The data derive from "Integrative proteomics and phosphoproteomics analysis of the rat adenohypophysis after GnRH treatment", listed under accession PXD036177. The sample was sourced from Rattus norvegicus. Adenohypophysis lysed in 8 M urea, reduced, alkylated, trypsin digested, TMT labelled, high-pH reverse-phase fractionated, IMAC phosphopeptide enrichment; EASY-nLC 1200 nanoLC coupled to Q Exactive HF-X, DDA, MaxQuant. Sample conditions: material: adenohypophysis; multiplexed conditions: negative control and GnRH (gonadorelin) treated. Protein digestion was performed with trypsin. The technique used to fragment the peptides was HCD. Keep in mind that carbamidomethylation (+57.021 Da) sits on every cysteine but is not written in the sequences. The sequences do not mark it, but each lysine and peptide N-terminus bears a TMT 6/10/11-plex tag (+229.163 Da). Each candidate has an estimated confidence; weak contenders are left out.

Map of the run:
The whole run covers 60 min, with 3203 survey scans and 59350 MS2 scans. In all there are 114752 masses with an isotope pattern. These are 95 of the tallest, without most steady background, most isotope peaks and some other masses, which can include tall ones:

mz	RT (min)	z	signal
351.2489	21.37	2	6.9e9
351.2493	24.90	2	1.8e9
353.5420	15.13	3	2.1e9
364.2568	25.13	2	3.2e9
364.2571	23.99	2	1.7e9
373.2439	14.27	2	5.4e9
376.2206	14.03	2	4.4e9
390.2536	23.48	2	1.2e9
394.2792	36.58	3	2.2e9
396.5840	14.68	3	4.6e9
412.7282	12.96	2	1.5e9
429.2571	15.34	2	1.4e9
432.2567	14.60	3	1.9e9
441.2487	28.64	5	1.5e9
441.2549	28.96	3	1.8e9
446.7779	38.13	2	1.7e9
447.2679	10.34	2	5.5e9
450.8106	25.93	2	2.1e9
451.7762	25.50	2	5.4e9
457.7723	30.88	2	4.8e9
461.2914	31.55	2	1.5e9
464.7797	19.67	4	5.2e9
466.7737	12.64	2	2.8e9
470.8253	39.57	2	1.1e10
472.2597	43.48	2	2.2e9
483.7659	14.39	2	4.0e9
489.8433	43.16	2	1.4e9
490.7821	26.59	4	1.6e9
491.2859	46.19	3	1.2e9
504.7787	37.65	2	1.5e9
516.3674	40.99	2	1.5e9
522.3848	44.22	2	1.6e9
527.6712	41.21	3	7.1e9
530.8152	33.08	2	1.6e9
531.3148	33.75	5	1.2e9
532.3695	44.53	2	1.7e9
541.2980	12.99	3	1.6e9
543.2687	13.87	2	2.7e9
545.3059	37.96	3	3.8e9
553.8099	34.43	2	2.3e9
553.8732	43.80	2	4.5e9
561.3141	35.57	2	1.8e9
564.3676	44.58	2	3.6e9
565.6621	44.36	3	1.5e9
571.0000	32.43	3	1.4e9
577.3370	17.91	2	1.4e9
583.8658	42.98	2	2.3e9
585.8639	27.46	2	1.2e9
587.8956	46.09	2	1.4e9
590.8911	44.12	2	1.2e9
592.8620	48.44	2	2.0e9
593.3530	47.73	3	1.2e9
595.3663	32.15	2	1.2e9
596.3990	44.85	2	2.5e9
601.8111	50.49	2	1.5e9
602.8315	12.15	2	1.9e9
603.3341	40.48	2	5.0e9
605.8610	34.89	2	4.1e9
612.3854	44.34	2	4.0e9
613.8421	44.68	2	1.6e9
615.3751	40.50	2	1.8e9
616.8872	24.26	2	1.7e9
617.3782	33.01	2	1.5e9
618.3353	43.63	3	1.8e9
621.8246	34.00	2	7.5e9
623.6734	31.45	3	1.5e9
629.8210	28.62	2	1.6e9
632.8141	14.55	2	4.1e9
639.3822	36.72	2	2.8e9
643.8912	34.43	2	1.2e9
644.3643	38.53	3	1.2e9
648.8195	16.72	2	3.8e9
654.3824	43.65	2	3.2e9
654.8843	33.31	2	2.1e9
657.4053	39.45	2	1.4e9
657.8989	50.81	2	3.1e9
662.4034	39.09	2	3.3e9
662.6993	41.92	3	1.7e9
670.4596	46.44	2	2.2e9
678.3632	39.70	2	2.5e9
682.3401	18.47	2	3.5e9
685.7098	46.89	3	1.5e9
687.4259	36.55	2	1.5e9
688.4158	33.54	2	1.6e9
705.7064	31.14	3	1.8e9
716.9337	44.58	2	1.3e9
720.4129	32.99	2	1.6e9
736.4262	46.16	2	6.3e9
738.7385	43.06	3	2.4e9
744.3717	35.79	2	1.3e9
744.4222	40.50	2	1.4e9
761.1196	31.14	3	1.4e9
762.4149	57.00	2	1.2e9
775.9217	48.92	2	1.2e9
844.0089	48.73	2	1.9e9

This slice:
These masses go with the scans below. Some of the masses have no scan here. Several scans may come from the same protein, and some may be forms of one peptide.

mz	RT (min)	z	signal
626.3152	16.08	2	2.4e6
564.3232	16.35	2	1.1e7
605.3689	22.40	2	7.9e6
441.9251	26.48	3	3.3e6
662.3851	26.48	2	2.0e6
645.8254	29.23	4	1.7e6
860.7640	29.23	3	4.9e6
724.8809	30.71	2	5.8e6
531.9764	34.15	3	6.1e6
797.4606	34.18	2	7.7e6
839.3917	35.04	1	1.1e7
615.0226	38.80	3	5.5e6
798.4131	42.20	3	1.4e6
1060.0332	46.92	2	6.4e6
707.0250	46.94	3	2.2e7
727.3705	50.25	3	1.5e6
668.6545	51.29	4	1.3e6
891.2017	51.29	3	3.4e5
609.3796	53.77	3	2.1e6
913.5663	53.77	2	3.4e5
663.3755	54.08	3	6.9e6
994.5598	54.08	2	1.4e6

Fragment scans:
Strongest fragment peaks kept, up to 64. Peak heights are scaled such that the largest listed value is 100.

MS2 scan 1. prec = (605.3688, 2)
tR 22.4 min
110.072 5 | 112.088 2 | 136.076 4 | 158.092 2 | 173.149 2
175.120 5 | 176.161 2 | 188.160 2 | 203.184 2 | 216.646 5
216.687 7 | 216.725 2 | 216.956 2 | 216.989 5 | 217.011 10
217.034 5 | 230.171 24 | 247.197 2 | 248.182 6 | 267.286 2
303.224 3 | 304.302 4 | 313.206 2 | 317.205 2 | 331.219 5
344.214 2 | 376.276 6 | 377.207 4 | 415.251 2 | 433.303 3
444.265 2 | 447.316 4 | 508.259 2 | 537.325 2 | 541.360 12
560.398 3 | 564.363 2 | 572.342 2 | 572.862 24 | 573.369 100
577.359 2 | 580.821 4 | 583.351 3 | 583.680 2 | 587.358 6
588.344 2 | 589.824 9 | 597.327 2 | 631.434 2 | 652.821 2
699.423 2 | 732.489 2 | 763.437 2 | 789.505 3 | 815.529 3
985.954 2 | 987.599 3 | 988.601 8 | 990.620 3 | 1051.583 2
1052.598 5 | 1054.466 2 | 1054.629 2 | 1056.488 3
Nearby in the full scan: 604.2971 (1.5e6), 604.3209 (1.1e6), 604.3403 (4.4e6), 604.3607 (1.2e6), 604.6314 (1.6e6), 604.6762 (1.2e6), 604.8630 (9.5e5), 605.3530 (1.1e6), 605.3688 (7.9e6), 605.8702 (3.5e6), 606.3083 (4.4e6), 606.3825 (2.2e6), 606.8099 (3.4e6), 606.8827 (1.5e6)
Putative peptide: TM[Oxidation]TALAK
Match confidence: fairly high, 90%
Other contenders: none close
From: cAMP-dependent protein kinase type I-beta regulatory subunit (Prkar1b, P81377)
Ions assigned:
376.276 → y1
447.316 → y2
560.398 → y3
631.434 → y4
732.489 → y5
331.219 → b1
763.437 → b5
699.423 → b5-CH4SO
303.224 → a1
573.369 → precursor-CH4SO++
230.171 → whole tag

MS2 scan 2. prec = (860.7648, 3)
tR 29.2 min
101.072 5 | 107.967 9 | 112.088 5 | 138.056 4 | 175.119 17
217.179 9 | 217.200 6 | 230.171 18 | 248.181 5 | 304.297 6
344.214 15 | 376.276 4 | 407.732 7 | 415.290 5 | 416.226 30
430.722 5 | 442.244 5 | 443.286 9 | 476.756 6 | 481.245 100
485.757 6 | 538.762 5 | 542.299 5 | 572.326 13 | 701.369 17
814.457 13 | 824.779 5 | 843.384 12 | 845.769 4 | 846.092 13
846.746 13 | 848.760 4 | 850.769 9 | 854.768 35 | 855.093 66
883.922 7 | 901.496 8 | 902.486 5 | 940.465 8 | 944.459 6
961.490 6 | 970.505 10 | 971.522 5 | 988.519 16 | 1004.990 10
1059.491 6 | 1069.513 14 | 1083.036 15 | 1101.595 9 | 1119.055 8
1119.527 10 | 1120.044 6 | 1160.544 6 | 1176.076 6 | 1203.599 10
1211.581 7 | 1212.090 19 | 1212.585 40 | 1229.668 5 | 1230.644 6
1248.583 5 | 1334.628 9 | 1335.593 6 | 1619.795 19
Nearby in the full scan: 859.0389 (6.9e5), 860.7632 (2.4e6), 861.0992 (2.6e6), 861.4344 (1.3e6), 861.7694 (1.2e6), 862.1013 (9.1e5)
Putative peptide: NVEELSSLQSSTDTSSNRPGSR
Match confidence: high, 99%
Other contenders: none close
From: Zinc finger protein 592 (Predicted) (Zfp592, A6JCE7)
Ions assigned:
175.119 → y1
416.226 → y4
430.722 → y8++
961.490 → y9
481.245 → y9++
538.762 → y10++
883.922 → y17++
940.465 → y18++
1004.990 → y19++
1069.513 → y20++
1119.055 → y21++
344.214 → b1
443.286 → b2
572.326 → b3
701.369 → b4
814.457 → b5
901.496 → b6
988.519 → b7
1101.595 → b8
1229.668 → b9
1619.795 → b13
1083.036 → b18++
1203.599 → b21++
944.459 → y9-NH3
1059.491 → y10-NH3
1160.544 → y11-NH3
970.505 → b7-H2O
415.290 → a2
854.768 → precursor-H2O+++
855.093 → precursor-NH3+++
101.072 → immonium Q
112.088 → immonium R-NH3
230.171 → whole tag

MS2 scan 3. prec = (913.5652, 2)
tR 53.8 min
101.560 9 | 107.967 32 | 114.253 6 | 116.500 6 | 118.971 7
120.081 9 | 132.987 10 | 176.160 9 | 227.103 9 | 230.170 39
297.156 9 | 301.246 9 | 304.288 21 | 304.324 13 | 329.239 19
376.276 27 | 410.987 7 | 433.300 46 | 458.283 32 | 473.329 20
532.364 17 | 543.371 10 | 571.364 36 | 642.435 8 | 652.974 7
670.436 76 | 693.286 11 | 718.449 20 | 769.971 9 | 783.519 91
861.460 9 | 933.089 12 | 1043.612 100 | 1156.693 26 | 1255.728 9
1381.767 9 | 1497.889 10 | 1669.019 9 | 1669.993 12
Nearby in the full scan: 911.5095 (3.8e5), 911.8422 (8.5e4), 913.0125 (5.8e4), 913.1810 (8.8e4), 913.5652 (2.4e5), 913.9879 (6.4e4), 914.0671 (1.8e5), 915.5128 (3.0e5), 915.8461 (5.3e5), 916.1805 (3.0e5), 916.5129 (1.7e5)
Putative peptide: VELVIPEVWVGK
Match confidence: high, 99%
Other contenders: none close
From: Alpha-mannosidase 2C1 (Man2c1, P21139)
Ions assigned:
376.276 → y1
433.300 → y2
532.364 → y3
718.449 → y4
1043.612 → y7
1156.693 → y8
1497.889 → y11
329.239 → b1
458.283 → b2
571.364 → b3
670.436 → b4
783.519 → b5
301.246 → a1
543.371 → a3
227.103 → int. PE
230.170 → whole tag

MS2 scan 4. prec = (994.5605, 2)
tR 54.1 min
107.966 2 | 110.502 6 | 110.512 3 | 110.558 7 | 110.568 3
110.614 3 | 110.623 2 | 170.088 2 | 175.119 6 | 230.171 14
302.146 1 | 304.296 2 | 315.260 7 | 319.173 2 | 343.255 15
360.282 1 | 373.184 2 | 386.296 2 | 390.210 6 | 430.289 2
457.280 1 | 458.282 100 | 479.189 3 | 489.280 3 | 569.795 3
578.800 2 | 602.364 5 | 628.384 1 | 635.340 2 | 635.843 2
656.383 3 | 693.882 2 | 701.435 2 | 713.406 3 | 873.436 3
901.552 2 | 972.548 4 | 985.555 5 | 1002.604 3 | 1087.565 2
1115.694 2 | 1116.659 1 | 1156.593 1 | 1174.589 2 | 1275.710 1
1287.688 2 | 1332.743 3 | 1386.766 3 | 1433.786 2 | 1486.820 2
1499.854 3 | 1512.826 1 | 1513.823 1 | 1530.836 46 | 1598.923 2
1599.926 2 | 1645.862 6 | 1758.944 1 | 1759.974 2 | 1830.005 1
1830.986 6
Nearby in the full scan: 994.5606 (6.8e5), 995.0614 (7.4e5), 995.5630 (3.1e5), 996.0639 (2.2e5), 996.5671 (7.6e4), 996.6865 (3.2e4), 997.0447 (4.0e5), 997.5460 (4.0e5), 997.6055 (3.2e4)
Putative peptide: LDPTGCLTSLVLVASGR
Match confidence: high, 99%
Other contenders: none close
From: Alpha-mannosidase 2C1 (Man2c1, P21139)
Ions assigned:
175.119 → y1
319.173 → y3
390.210 → y4
489.280 → y5
602.364 → y6
701.435 → y7
901.552 → y9
1002.604 → y10
1115.694 → y11
1275.710 → y12
1332.743 → y13
1433.786 → y14
1530.836 → y15
1645.862 → y16
343.255 → b1
458.282 → b2
656.383 → b4
713.406 → b5
873.436 → b6
1087.565 → b8
1174.589 → b9
1287.688 → b10
1386.766 → b11
1499.854 → b12
1598.923 → b13
302.146 → y3-NH3
373.184 → y4-NH3
1512.826 → y15-H2O
1513.823 → y15-NH3
1156.593 → b9-H2O
315.260 → a1
430.289 → a2
628.384 → a4
985.555 → precursor-H2O++
230.171 → whole tag
1599.926 → b13 isotope

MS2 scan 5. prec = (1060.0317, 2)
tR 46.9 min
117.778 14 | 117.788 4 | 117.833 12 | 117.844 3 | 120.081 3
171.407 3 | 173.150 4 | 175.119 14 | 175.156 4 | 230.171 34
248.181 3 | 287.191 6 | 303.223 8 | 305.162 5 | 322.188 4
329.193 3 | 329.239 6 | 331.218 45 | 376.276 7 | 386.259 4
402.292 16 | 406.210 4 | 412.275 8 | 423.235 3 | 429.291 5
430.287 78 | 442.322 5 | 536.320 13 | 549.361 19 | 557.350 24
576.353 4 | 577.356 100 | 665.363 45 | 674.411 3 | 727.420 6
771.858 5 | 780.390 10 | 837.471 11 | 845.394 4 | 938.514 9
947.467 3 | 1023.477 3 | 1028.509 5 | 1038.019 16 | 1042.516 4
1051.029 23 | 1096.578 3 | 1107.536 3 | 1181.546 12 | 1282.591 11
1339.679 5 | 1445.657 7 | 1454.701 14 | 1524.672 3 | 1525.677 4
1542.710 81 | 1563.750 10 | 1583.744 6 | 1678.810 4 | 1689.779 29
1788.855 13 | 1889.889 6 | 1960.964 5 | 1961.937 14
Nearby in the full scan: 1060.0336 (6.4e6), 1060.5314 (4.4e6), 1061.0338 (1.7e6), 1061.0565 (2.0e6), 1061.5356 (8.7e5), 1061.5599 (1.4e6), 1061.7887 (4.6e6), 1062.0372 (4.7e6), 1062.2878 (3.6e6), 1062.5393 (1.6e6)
Putative peptide: TVFPYTGTNEDELTFR
Match confidence: high, 99%
Other contenders: none close
From: CD2-associated protein (Cd2ap, F1LRS8)
Ions assigned:
175.119 → y1
322.188 → y2
423.235 → y3
536.320 → y4
665.363 → y5
780.390 → y6
1023.477 → y8
1181.546 → y10
1282.591 → y11
1445.657 → y12
1542.710 → y13
771.858 → y13++
1689.779 → y14
845.394 → y14++
1788.855 → y15
331.218 → b1
430.287 → b2
577.356 → b3
674.411 → b4
837.471 → b5
938.514 → b6
1339.679 → b10
1454.701 → b11
1583.744 → b12
305.162 → y2-NH3
406.210 → y3-NH3
1525.677 → y13-NH3
412.275 → b2-H2O
1678.810 → b13-H2O
303.223 → a1
402.292 → a2
549.361 → a3
1051.029 → precursor-H2O++
120.081 → immonium F
230.171 → whole tag

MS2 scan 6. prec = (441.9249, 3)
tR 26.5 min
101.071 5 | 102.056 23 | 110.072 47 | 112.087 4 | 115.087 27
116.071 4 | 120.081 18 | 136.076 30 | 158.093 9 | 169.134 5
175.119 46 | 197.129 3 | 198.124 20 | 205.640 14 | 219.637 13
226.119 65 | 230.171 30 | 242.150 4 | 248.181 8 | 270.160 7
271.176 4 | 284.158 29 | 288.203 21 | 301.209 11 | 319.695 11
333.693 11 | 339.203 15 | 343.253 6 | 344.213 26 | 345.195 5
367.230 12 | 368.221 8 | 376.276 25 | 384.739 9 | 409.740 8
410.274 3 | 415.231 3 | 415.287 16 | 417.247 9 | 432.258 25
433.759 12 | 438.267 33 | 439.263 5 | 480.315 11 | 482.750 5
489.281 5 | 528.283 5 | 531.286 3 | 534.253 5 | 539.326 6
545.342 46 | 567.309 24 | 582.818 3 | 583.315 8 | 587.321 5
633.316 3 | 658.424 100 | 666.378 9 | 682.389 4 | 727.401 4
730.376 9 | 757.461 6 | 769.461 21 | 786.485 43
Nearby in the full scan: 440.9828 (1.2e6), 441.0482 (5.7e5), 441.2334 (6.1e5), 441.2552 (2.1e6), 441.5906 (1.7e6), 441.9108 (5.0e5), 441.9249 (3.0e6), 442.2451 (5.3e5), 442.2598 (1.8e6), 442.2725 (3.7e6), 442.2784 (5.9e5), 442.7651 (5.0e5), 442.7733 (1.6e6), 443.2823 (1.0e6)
Putative peptide: AHEVLQELR
Match confidence: high, 99%
Other contenders: none close
From: F-box protein 28 (Fbxo28, F7EV56)
Ions assigned:
175.119 → y1
288.203 → y2
417.247 → y3
757.461 → y6
301.209 → b1
438.267 → b2
219.637 → b2++
567.309 → b3
284.158 → b3++
666.378 → b4
333.693 → b4++
158.093 → y1-NH3
271.176 → y2-NH3
528.283 → y4-NH3
410.274 → a2
101.071 → immonium Q
102.056 → immonium E
110.072 → immonium H
112.087 → immonium R-NH3
230.171 → whole tag

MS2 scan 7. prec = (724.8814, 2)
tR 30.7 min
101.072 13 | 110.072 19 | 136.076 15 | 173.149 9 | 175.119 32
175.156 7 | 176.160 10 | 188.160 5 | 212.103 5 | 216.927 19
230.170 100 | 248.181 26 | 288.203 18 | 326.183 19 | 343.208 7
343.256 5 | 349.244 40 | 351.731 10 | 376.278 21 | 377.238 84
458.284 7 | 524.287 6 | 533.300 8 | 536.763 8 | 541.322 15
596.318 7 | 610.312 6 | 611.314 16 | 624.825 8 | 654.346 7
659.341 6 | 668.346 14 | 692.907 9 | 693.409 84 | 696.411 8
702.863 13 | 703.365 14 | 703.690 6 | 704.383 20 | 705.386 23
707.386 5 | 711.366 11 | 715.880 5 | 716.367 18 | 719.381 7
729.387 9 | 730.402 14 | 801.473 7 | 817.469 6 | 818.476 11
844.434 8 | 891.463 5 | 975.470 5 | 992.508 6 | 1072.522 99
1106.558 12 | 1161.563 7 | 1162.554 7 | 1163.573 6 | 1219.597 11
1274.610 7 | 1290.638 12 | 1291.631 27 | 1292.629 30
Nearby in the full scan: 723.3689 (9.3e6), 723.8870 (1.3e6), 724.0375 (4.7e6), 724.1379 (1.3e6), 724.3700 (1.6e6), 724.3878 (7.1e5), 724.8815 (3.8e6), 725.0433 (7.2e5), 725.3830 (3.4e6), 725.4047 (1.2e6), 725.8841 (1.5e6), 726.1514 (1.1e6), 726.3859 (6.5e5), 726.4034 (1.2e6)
Putative peptide: FPMGTQTNPAR
Match confidence: high, 99%
Other contenders: none close
From: Collagen alpha-1(XI) chain (Col11a1, P20909)
Ions assigned:
175.119 → y1
343.208 → y3
844.434 → y8
975.470 → y9
1072.522 → y10
536.763 → y10++
377.238 → b1
891.463 → b6
992.508 → b7
1106.558 → b8
326.183 → y3-NH3
668.346 → y6-H2O
349.244 → a1
715.880 → precursor-H2O++
716.367 → precursor-NH3++
101.072 → immonium Q
230.170 → whole tag

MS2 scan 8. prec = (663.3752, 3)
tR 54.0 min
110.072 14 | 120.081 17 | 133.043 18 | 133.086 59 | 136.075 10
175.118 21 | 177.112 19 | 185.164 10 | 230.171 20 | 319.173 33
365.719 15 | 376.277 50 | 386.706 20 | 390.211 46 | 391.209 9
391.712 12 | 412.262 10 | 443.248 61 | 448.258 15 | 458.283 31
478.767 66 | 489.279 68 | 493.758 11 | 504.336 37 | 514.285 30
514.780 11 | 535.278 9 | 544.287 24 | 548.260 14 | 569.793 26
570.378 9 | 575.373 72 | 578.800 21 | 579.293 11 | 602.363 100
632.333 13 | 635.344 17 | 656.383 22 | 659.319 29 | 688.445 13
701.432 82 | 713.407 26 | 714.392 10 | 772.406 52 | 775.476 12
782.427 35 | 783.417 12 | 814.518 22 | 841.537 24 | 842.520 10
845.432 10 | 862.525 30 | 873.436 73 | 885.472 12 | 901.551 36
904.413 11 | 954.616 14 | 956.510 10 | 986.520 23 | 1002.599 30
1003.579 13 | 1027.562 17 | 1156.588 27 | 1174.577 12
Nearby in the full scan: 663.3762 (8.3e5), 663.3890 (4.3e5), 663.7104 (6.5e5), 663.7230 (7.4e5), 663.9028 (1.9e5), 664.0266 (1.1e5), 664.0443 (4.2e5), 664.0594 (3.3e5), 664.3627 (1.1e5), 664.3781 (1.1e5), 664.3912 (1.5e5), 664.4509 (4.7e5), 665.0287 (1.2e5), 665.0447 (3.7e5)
The same neutral mass as scan 4, in a different charge state and at about the same time. The peaks in common include scan 4's y1, y3, y4, y5, y6, y7, y9 and y10.
Putative peptide: LDPTGCLTSLVLVASGR
Match confidence: high, 99%
Other contenders: none close
From: Alpha-mannosidase 2C1 (Man2c1, P21139)
Ions assigned:
175.118 → y1
319.173 → y3
390.211 → y4
489.279 → y5
602.363 → y6
701.432 → y7
814.518 → y8
901.551 → y9
1002.599 → y10
458.283 → b2
656.383 → b4
713.407 → b5
873.436 → b6
986.520 → b7
1156.588 → b9-H2O
133.043 → immonium C(cam)
230.171 → whole tag
Likely interfering peptide: DDGAAILAAVSSIAQK (3+), giving y1 376.277, y2 504.336, y3 575.373, b5 659.319, b6 772.406, y6 862.525, b9 1027.562

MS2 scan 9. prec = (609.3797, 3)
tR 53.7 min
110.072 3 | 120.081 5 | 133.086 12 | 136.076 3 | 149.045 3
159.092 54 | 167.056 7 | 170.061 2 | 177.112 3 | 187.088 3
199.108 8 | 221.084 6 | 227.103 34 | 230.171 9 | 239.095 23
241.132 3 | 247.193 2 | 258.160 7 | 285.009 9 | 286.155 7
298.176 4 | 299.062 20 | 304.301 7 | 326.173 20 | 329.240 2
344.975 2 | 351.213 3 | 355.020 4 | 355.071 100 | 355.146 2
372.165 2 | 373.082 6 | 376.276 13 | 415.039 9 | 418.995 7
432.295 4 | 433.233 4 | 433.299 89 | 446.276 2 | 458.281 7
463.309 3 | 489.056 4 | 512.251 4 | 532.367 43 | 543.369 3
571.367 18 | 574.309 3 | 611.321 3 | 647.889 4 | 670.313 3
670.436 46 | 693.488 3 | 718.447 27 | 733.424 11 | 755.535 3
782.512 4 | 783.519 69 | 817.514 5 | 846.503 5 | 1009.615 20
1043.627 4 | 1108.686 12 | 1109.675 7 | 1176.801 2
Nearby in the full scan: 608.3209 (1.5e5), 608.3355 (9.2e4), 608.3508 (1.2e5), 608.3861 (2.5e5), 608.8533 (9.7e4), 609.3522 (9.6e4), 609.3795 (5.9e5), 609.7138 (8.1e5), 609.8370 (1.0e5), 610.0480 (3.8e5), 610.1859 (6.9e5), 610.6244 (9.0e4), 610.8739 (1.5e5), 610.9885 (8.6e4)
The same neutral mass as scan 3, in a different charge state and at about the same time. Recurring here: scan 3's b2, b3, b4, b5, y1, y2, y3 and y4.
Putative peptide: VELVIPEVWVGK
Match confidence: high, 99%
Other contenders: none close
From: Alpha-mannosidase 2C1 (Man2c1, P21139)
Ions assigned:
376.276 → y1
433.299 → y2
532.367 → y3
718.447 → y4
817.514 → y5
329.240 → b1
458.281 → b2
571.367 → b3
670.436 → b4
783.519 → b5
1009.615 → b7
1108.686 → b8
351.213 → y4-NH3++
543.369 → a3
199.108 → int. PE-CO
227.103 → int. PE
258.160 → int. VW-CO
286.155 → int. VW
326.173 → int. PEV
512.251 → int. PEVW
611.321 → int. PEVWV
159.092 → immonium W
230.171 → whole tag

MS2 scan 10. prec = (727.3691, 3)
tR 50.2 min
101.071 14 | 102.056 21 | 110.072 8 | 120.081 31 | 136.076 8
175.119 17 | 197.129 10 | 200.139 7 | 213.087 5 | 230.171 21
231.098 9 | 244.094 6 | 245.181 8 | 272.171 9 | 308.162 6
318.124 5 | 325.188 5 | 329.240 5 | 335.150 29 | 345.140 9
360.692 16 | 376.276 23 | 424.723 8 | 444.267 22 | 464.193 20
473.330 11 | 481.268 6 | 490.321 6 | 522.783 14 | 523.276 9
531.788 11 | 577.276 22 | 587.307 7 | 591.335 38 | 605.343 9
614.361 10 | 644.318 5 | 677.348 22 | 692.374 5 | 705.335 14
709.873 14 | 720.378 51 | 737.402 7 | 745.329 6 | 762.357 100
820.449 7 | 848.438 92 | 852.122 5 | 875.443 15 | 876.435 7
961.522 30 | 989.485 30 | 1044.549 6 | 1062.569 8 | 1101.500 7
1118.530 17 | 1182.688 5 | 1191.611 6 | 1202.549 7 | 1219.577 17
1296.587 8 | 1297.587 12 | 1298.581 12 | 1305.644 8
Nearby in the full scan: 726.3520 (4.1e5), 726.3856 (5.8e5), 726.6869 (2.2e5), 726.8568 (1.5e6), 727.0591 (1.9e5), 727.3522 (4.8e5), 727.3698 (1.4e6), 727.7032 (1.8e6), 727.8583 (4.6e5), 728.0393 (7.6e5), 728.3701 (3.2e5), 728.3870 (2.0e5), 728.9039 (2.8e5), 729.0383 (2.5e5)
Putative peptide: VDFEQLTENLGQLECR
Match confidence: high, 99%
Other contenders: none close
From: Formin homology 2 domain containing 1 (Fhod1, A0A0G2JZ38)
Ions assigned:
175.119 → y1
335.150 → y2
464.193 → y3
577.276 → y4
705.335 → y5
762.357 → y6
875.443 → y7
989.485 → y8
1118.530 → y9
1219.577 → y10
329.240 → b1
444.267 → b2
591.335 → b3
720.378 → b4
848.438 → b5
961.522 → b6
1062.569 → b7
1191.611 → b8
1305.644 → b9
318.124 → y2-NH3
745.329 → y6-NH3
1101.500 → y9-NH3
1202.549 → y10-NH3
1044.549 → b7-H2O
213.087 → int. TE-H2O
231.098 → int. TE
244.094 → int. EN
345.140 → int. TEN
101.071 → immonium Q
102.056 → immonium E
120.081 → immonium F
230.171 → whole tag

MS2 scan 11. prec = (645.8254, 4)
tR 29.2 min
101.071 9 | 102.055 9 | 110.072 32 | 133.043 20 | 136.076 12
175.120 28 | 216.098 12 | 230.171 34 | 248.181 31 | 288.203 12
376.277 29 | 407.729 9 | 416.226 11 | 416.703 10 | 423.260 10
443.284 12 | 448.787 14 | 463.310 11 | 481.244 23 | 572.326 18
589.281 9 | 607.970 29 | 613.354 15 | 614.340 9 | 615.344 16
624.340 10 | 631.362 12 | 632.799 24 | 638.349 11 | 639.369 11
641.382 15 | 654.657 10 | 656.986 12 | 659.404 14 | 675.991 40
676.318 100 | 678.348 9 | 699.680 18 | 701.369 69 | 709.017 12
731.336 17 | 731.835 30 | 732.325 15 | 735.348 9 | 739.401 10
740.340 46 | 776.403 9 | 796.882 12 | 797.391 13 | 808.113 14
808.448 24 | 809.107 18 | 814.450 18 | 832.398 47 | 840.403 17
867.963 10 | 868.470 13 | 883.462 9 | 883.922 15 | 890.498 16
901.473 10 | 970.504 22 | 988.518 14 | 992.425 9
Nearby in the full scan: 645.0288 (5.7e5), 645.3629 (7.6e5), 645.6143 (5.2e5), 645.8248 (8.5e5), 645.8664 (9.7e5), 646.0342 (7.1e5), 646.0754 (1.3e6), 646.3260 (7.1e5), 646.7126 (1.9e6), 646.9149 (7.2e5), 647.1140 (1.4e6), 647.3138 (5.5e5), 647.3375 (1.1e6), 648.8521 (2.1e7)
The same neutral mass as scan 2, at another charge and at about the same time. The peaks in common include that scan's b3, b4, b5, b7, y1, y4, y9++ and y17++.
Putative peptide: NVEELSSLQSSTDTSSNRPGSR
Match confidence: high, 98%
Other contenders: none close
From: Zinc finger protein 592 (Predicted) (Zfp592, A6JCE7)
Ions assigned:
175.120 → y1
416.226 → y4
481.244 → y9++
589.281 → y11++
632.799 → y12++
676.318 → y13++
740.340 → y14++
796.882 → y15++
840.403 → y16++
883.922 → y17++
443.284 → b2
572.326 → b3
701.369 → b4
814.450 → b5
901.473 → b6
988.518 → b7
731.336 → y14-H2O++
731.835 → y14-NH3++
970.504 → b7-H2O
216.098 → int. QS
101.071 → immonium Q
102.055 → immonium E
230.171 → whole tag

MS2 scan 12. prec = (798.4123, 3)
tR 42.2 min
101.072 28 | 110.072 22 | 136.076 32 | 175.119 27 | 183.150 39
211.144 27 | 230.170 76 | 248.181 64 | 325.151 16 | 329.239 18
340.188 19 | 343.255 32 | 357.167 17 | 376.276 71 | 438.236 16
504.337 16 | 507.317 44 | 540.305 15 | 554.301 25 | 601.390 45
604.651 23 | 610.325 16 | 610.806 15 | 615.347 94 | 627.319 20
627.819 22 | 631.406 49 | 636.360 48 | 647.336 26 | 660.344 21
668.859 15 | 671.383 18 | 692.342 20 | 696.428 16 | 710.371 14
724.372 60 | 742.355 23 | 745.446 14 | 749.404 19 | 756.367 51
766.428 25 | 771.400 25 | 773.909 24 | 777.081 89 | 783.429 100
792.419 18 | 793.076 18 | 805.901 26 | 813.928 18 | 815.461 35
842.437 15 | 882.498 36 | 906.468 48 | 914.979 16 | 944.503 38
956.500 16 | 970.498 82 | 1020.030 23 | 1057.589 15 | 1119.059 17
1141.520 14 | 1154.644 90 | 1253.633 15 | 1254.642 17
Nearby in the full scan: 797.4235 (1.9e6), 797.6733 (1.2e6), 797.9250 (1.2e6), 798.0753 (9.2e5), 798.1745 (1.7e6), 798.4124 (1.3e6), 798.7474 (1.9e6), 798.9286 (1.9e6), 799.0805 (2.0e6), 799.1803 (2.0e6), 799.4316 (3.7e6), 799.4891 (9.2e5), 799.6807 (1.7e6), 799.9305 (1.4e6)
Putative peptide: KMEMEM[Oxidation]EQVFEMK
Match confidence: fairly high, 90%
Other contenders: KMEM[Oxidation]EMEQVFEMK (very low, 5%)
From: Septin-7 (Septin7, Q9WVC0)
Ions assigned for the first candidate:
376.276 → y1
507.317 → y2
636.360 → y3
783.429 → y4
882.498 → y5
554.301 → b5++
1254.642 → b6
627.819 → b6++
692.342 → b7++
756.367 → b8++
805.901 → b9++
777.081 → precursor-CH4SO+++
101.072 → immonium Q
230.170 → whole tag

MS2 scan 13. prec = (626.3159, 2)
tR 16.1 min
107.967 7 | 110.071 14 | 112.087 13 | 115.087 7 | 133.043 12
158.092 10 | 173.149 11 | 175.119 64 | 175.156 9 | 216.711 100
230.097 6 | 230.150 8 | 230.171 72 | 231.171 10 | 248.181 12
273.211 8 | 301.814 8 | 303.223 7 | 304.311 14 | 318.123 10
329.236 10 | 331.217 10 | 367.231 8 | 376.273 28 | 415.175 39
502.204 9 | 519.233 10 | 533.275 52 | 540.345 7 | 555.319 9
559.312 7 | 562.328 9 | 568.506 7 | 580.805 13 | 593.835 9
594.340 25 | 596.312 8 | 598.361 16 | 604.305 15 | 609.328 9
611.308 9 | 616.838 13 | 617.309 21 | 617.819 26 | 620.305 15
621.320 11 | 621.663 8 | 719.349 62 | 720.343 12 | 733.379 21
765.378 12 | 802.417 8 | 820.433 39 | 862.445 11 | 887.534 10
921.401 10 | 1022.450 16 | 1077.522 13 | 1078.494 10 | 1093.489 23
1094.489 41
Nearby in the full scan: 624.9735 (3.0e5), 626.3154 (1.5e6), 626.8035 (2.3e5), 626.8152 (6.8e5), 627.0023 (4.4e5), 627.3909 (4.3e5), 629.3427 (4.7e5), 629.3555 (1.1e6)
Putative peptide: TSDSLSPCR
Match confidence: high, 98%
Other contenders: none close
From: Zinc finger protein 592 (Predicted) (Zfp592, A6JCE7)
Ions assigned:
175.119 → y1
519.233 → y4
719.349 → y6
921.401 → y8
331.217 → b1
533.275 → b3
620.305 → b4
733.379 → b5
820.433 → b6
1077.522 → b8
158.092 → y1-NH3
318.123 → y2-NH3
415.175 → y3-NH3
502.204 → y4-NH3
802.417 → b6-H2O
303.223 → a1
617.309 → precursor-H2O++
112.087 → immonium R-NH3
133.043 → immonium C(cam)
230.171 → whole tag

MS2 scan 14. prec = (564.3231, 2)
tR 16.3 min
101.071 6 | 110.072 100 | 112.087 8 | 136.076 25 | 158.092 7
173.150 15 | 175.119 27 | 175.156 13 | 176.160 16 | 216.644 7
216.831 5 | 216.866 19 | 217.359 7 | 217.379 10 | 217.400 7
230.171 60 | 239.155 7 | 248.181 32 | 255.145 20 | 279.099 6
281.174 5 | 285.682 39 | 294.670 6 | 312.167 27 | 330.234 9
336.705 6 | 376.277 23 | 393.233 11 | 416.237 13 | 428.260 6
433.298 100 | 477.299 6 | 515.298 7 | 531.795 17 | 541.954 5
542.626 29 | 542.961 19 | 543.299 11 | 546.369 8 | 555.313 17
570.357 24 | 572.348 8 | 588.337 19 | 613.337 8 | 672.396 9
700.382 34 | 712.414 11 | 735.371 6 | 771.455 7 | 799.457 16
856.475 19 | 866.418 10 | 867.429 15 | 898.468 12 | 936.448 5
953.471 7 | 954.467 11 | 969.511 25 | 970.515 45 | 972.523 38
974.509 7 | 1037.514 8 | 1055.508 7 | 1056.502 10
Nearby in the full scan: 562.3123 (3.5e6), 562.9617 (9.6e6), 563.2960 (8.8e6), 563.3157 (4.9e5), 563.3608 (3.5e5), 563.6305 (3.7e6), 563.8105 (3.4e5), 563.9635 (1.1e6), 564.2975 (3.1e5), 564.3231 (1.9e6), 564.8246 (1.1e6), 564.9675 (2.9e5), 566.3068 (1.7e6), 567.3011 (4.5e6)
Putative peptide: GEVGQVGPR
Match confidence: high, 99%
Other contenders: none close
From: Collagen alpha-1(XI) chain (Col11a1, P20909)
Ions assigned:
175.119 → y1
428.260 → y4
613.337 → y6
712.414 → y7
416.237 → b2
515.298 → b3
700.382 → b5
799.457 → b6
856.475 → b7
158.092 → y1-NH3
255.145 → y2-NH3
312.167 → y3-NH3
771.455 → a6
555.313 → precursor-H2O++
101.071 → immonium Q
112.087 → immonium R-NH3
230.171 → whole tag

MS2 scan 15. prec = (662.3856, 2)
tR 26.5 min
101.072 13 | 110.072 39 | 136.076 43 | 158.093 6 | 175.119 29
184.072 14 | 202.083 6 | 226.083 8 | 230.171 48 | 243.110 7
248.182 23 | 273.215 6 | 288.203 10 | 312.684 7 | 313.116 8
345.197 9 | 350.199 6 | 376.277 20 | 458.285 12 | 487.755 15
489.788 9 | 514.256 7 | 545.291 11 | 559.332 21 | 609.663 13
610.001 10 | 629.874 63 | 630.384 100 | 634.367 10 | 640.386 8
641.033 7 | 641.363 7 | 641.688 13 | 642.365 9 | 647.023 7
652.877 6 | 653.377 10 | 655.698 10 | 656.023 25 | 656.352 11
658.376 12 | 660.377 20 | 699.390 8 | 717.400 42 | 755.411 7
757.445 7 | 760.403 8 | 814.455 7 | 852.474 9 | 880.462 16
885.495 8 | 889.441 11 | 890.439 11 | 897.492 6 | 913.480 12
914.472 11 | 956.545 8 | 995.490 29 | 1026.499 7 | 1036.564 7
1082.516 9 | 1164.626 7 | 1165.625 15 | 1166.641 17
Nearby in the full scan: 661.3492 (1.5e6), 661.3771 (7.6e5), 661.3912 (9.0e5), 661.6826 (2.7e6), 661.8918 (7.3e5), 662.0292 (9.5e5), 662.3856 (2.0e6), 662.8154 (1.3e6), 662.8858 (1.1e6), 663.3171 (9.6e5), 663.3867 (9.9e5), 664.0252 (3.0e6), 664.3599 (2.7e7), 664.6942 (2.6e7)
Same neutral mass as scan 6, in a different charge state and at about the same time. Recurring here: that scan's y1, y2 and y6.
Putative peptide: AHEVLQELR
Match confidence: medium, 75%
Other contenders: none close
From: F-box protein 28 (Fbxo28, F7EV56), if the peptide is right
Ions assigned:
175.119 → y1
288.203 → y2
757.445 → y6
1036.564 → b7
158.093 → y1-NH3
640.386 → y5-H2O
641.363 → y5-NH3
273.215 → a1
653.377 → precursor-H2O++
101.072 → immonium Q
110.072 → immonium H
230.171 → whole tag

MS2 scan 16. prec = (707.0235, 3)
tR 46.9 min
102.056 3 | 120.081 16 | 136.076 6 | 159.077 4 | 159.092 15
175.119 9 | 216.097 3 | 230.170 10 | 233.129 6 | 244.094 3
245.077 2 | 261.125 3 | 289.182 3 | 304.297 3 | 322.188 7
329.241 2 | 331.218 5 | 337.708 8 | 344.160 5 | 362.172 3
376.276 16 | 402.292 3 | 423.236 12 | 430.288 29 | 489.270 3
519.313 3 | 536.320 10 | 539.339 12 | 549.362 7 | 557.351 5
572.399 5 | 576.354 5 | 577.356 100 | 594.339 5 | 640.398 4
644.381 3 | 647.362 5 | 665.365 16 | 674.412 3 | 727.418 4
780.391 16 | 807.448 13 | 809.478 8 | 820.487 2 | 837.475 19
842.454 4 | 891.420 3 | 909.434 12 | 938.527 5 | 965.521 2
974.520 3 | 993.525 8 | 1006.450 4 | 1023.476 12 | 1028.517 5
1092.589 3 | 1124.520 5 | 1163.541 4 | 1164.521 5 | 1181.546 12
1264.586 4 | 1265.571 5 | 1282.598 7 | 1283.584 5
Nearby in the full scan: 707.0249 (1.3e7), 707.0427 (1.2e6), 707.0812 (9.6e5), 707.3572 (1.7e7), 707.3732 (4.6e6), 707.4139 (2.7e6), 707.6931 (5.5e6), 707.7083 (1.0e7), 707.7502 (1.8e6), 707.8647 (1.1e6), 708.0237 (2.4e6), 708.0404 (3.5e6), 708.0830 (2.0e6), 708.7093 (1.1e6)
The same neutral mass as scan 5, at another charge and at about the same time. The peaks in common include scan 5's y2, y3, y4, y5, y6, y8, y10 and y11.
Putative peptide: TVFPYTGTNEDELTFR
Match confidence: high, 99%
Other contenders: none close
From: CD2-associated protein (Cd2ap, F1LRS8)
Ions assigned:
175.119 → y1
322.188 → y2
423.236 → y3
536.320 → y4
665.365 → y5
780.391 → y6
909.434 → y7
1023.476 → y8
1124.520 → y9
1181.546 → y10
1282.598 → y11
331.218 → b1
430.288 → b2
577.356 → b3
674.412 → b4
837.475 → b5
938.527 → b6
891.420 → y7-H2O
1006.450 → y8-NH3
1163.541 → y10-H2O
1164.521 → y10-NH3
1264.586 → y11-H2O
1265.571 → y11-NH3
402.292 → a2
549.362 → a3
809.478 → a5
159.077 → int. TG
216.097 → int. TN
233.129 → int. PY-CO
244.094 → int. NE
245.077 → int. ED
261.125 → int. PY
344.160 → int. PYT-H2O
362.172 → int. PYT
102.056 → immonium E
120.081 → immonium F
136.076 → immonium Y
230.170 → whole tag

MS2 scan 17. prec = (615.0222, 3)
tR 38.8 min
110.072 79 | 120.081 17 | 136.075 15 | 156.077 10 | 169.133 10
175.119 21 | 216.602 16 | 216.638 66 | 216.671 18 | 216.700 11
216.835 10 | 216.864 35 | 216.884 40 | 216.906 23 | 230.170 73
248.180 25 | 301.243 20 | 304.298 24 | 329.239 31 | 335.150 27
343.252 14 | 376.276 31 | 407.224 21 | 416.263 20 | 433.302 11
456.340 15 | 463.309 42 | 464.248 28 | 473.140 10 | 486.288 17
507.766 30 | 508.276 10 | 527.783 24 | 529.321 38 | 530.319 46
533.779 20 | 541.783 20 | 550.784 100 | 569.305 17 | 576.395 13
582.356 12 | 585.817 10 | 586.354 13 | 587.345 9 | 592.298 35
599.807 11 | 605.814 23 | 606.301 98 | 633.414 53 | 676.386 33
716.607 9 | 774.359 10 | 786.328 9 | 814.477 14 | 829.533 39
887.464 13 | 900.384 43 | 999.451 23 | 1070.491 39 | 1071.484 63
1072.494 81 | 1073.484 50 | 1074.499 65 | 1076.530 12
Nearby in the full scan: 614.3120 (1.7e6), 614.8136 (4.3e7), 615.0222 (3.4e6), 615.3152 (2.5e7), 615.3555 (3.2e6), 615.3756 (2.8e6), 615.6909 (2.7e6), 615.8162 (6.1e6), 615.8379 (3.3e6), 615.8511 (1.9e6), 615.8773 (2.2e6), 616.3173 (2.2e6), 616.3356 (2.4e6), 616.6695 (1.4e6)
Putative peptide: ALDFHNSPVGISK
Match confidence: high, 98%
Other contenders: none close
From: Collagen alpha-1(XI) chain (Col11a1, P20909)
Ions assigned:
376.276 → y1
463.309 → y2
576.395 → y3
633.414 → y4
829.533 → y6
529.321 → b3
676.386 → b4
407.224 → b5++
464.248 → b6++
507.766 → b7++
110.072 → immonium H
120.081 → immonium F
230.170 → whole tag

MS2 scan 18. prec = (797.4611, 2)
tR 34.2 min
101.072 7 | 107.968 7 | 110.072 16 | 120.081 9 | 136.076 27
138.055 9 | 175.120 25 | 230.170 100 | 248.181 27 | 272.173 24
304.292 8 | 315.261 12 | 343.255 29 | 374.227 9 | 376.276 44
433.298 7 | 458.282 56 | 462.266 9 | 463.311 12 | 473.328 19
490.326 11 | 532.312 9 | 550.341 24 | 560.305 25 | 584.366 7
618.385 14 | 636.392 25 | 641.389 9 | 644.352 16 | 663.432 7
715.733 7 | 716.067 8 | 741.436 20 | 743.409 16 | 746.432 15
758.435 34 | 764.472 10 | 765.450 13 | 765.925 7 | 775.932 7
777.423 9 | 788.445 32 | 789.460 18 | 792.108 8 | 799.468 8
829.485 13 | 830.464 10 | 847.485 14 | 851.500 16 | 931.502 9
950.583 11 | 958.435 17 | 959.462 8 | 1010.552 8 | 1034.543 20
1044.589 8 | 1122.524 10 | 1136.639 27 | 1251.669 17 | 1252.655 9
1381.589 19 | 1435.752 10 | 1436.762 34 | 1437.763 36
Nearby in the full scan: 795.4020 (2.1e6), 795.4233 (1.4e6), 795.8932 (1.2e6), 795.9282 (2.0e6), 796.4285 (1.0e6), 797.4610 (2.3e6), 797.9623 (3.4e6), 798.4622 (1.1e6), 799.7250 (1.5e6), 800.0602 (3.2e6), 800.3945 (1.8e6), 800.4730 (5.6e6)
Putative peptide: IN[Deamidated]GEVSTISSK
Match confidence: high, 99%
Other contenders: none close
From: CD2-associated protein (Cd2ap, F1LRS8)
Ions assigned:
376.276 → y1
463.311 → y2
550.341 → y3
663.432 → y4
764.472 → y5
851.500 → y6
950.583 → y7
1136.639 → y9
1251.669 → y10
343.255 → b1
458.282 → b2
644.352 → b4
743.409 → b5
931.502 → b7
1044.589 → b8
374.227 → y5-NH3++
560.305 → y9-NH3++
315.261 → a1
788.445 → precursor-H2O++
230.170 → whole tag

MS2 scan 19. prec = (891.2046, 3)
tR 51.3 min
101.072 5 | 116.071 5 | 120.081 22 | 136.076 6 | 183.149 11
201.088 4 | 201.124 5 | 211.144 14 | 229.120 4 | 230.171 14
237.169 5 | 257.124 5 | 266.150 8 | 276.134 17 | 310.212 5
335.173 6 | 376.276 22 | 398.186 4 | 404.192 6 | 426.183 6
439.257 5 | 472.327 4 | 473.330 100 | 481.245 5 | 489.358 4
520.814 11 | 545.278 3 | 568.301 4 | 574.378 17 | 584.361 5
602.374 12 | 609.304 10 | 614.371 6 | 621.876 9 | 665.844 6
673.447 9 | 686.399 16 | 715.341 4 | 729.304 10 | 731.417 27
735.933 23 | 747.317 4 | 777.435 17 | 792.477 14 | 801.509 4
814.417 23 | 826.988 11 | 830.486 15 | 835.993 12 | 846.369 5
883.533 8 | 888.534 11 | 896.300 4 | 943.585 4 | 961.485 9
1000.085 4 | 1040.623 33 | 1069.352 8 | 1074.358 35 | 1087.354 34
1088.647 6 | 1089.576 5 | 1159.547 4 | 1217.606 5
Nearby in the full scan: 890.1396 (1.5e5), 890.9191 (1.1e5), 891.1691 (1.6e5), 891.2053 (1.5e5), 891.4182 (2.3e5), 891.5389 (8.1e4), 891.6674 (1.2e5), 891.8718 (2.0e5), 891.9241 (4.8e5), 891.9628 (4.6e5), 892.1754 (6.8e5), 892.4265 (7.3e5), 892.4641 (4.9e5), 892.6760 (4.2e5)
Putative peptide: AKNEILDEVISLSQVTPK
Match confidence: high, 99%
Other contenders: none close
From: Dynamin-like GTPase OPA1, mitochondrial (Opa1, Q2TA68)
Ions assigned:
376.276 → y1
473.330 → y2
237.169 → y2++
574.378 → y3
673.447 → y4
801.509 → y5
888.534 → y6
1088.647 → y8
621.876 → b7++
686.399 → b8++
735.933 → b9++
792.477 → b10++
835.993 → b11++
1000.085 → b14++
826.988 → b11-H2O++
201.124 → int. IS
229.120 → int. LD
101.072 → immonium Q
230.171 → whole tag

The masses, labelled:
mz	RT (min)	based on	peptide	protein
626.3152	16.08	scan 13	TSDSLSPCR	Zfp592
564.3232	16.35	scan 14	GEVGQVGPR	Col11a1
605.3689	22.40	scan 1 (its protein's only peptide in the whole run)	TM[Oxidation]TALAK	Prkar1b (rests on one peptide)
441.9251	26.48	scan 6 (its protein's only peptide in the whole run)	AHEVLQELR	Fbxo28 (rests on one peptide)
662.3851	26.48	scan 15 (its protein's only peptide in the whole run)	AHEVLQELR (uncertain)	Fbxo28, if the peptide is right (rests on one peptide)
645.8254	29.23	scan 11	NVEELSSLQSSTDTSSNRPGSR	Zfp592
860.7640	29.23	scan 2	NVEELSSLQSSTDTSSNRPGSR	Zfp592
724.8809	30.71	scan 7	FPMGTQTNPAR	Col11a1
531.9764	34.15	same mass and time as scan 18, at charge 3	IN[Deamidated]GEVSTISSK	Cd2ap
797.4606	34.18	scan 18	IN[Deamidated]GEVSTISSK	Cd2ap
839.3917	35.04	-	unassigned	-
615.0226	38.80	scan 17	ALDFHNSPVGISK	Col11a1
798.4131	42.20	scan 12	KMEMEM[Oxidation]EQVFEMK (site uncertain)	Septin7
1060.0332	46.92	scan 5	TVFPYTGTNEDELTFR	Cd2ap
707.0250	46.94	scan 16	TVFPYTGTNEDELTFR	Cd2ap
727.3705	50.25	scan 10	VDFEQLTENLGQLECR	Fhod1
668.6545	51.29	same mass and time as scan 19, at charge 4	AKNEILDEVISLSQVTPK	Opa1
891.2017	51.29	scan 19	AKNEILDEVISLSQVTPK	Opa1
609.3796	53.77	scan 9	VELVIPEVWVGK	Man2c1
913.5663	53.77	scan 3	VELVIPEVWVGK	Man2c1
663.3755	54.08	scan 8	LDPTGCLTSLVLVASGR	Man2c1
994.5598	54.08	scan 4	LDPTGCLTSLVLVASGR	Man2c1

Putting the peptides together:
- Scans 2, 11 and 13: 2 peptides of Zinc finger protein 592 (Predicted) (Zfp592, A6JCE7). These scans cover residues 453-461 and 918-939 of its 1262 residues.
- Scans 3, 4, 8 and 9: 2 peptides of Alpha-mannosidase 2C1 (Man2c1, P21139). These scans cover residues 83-94 and 698-714 of its 1040 residues.
- Scans 5, 16 and 18: 2 peptides of CD2-associated protein (Cd2ap, F1LRS8). These scans cover residues 276-291 and 426-436 of its 637 residues.
- Scans 7, 14 and 17: 3 peptides of Collagen alpha-1(XI) chain (Col11a1, P20909). These scans cover residues 43-55, 797-805 and 1593-1603 of its 1804 residues.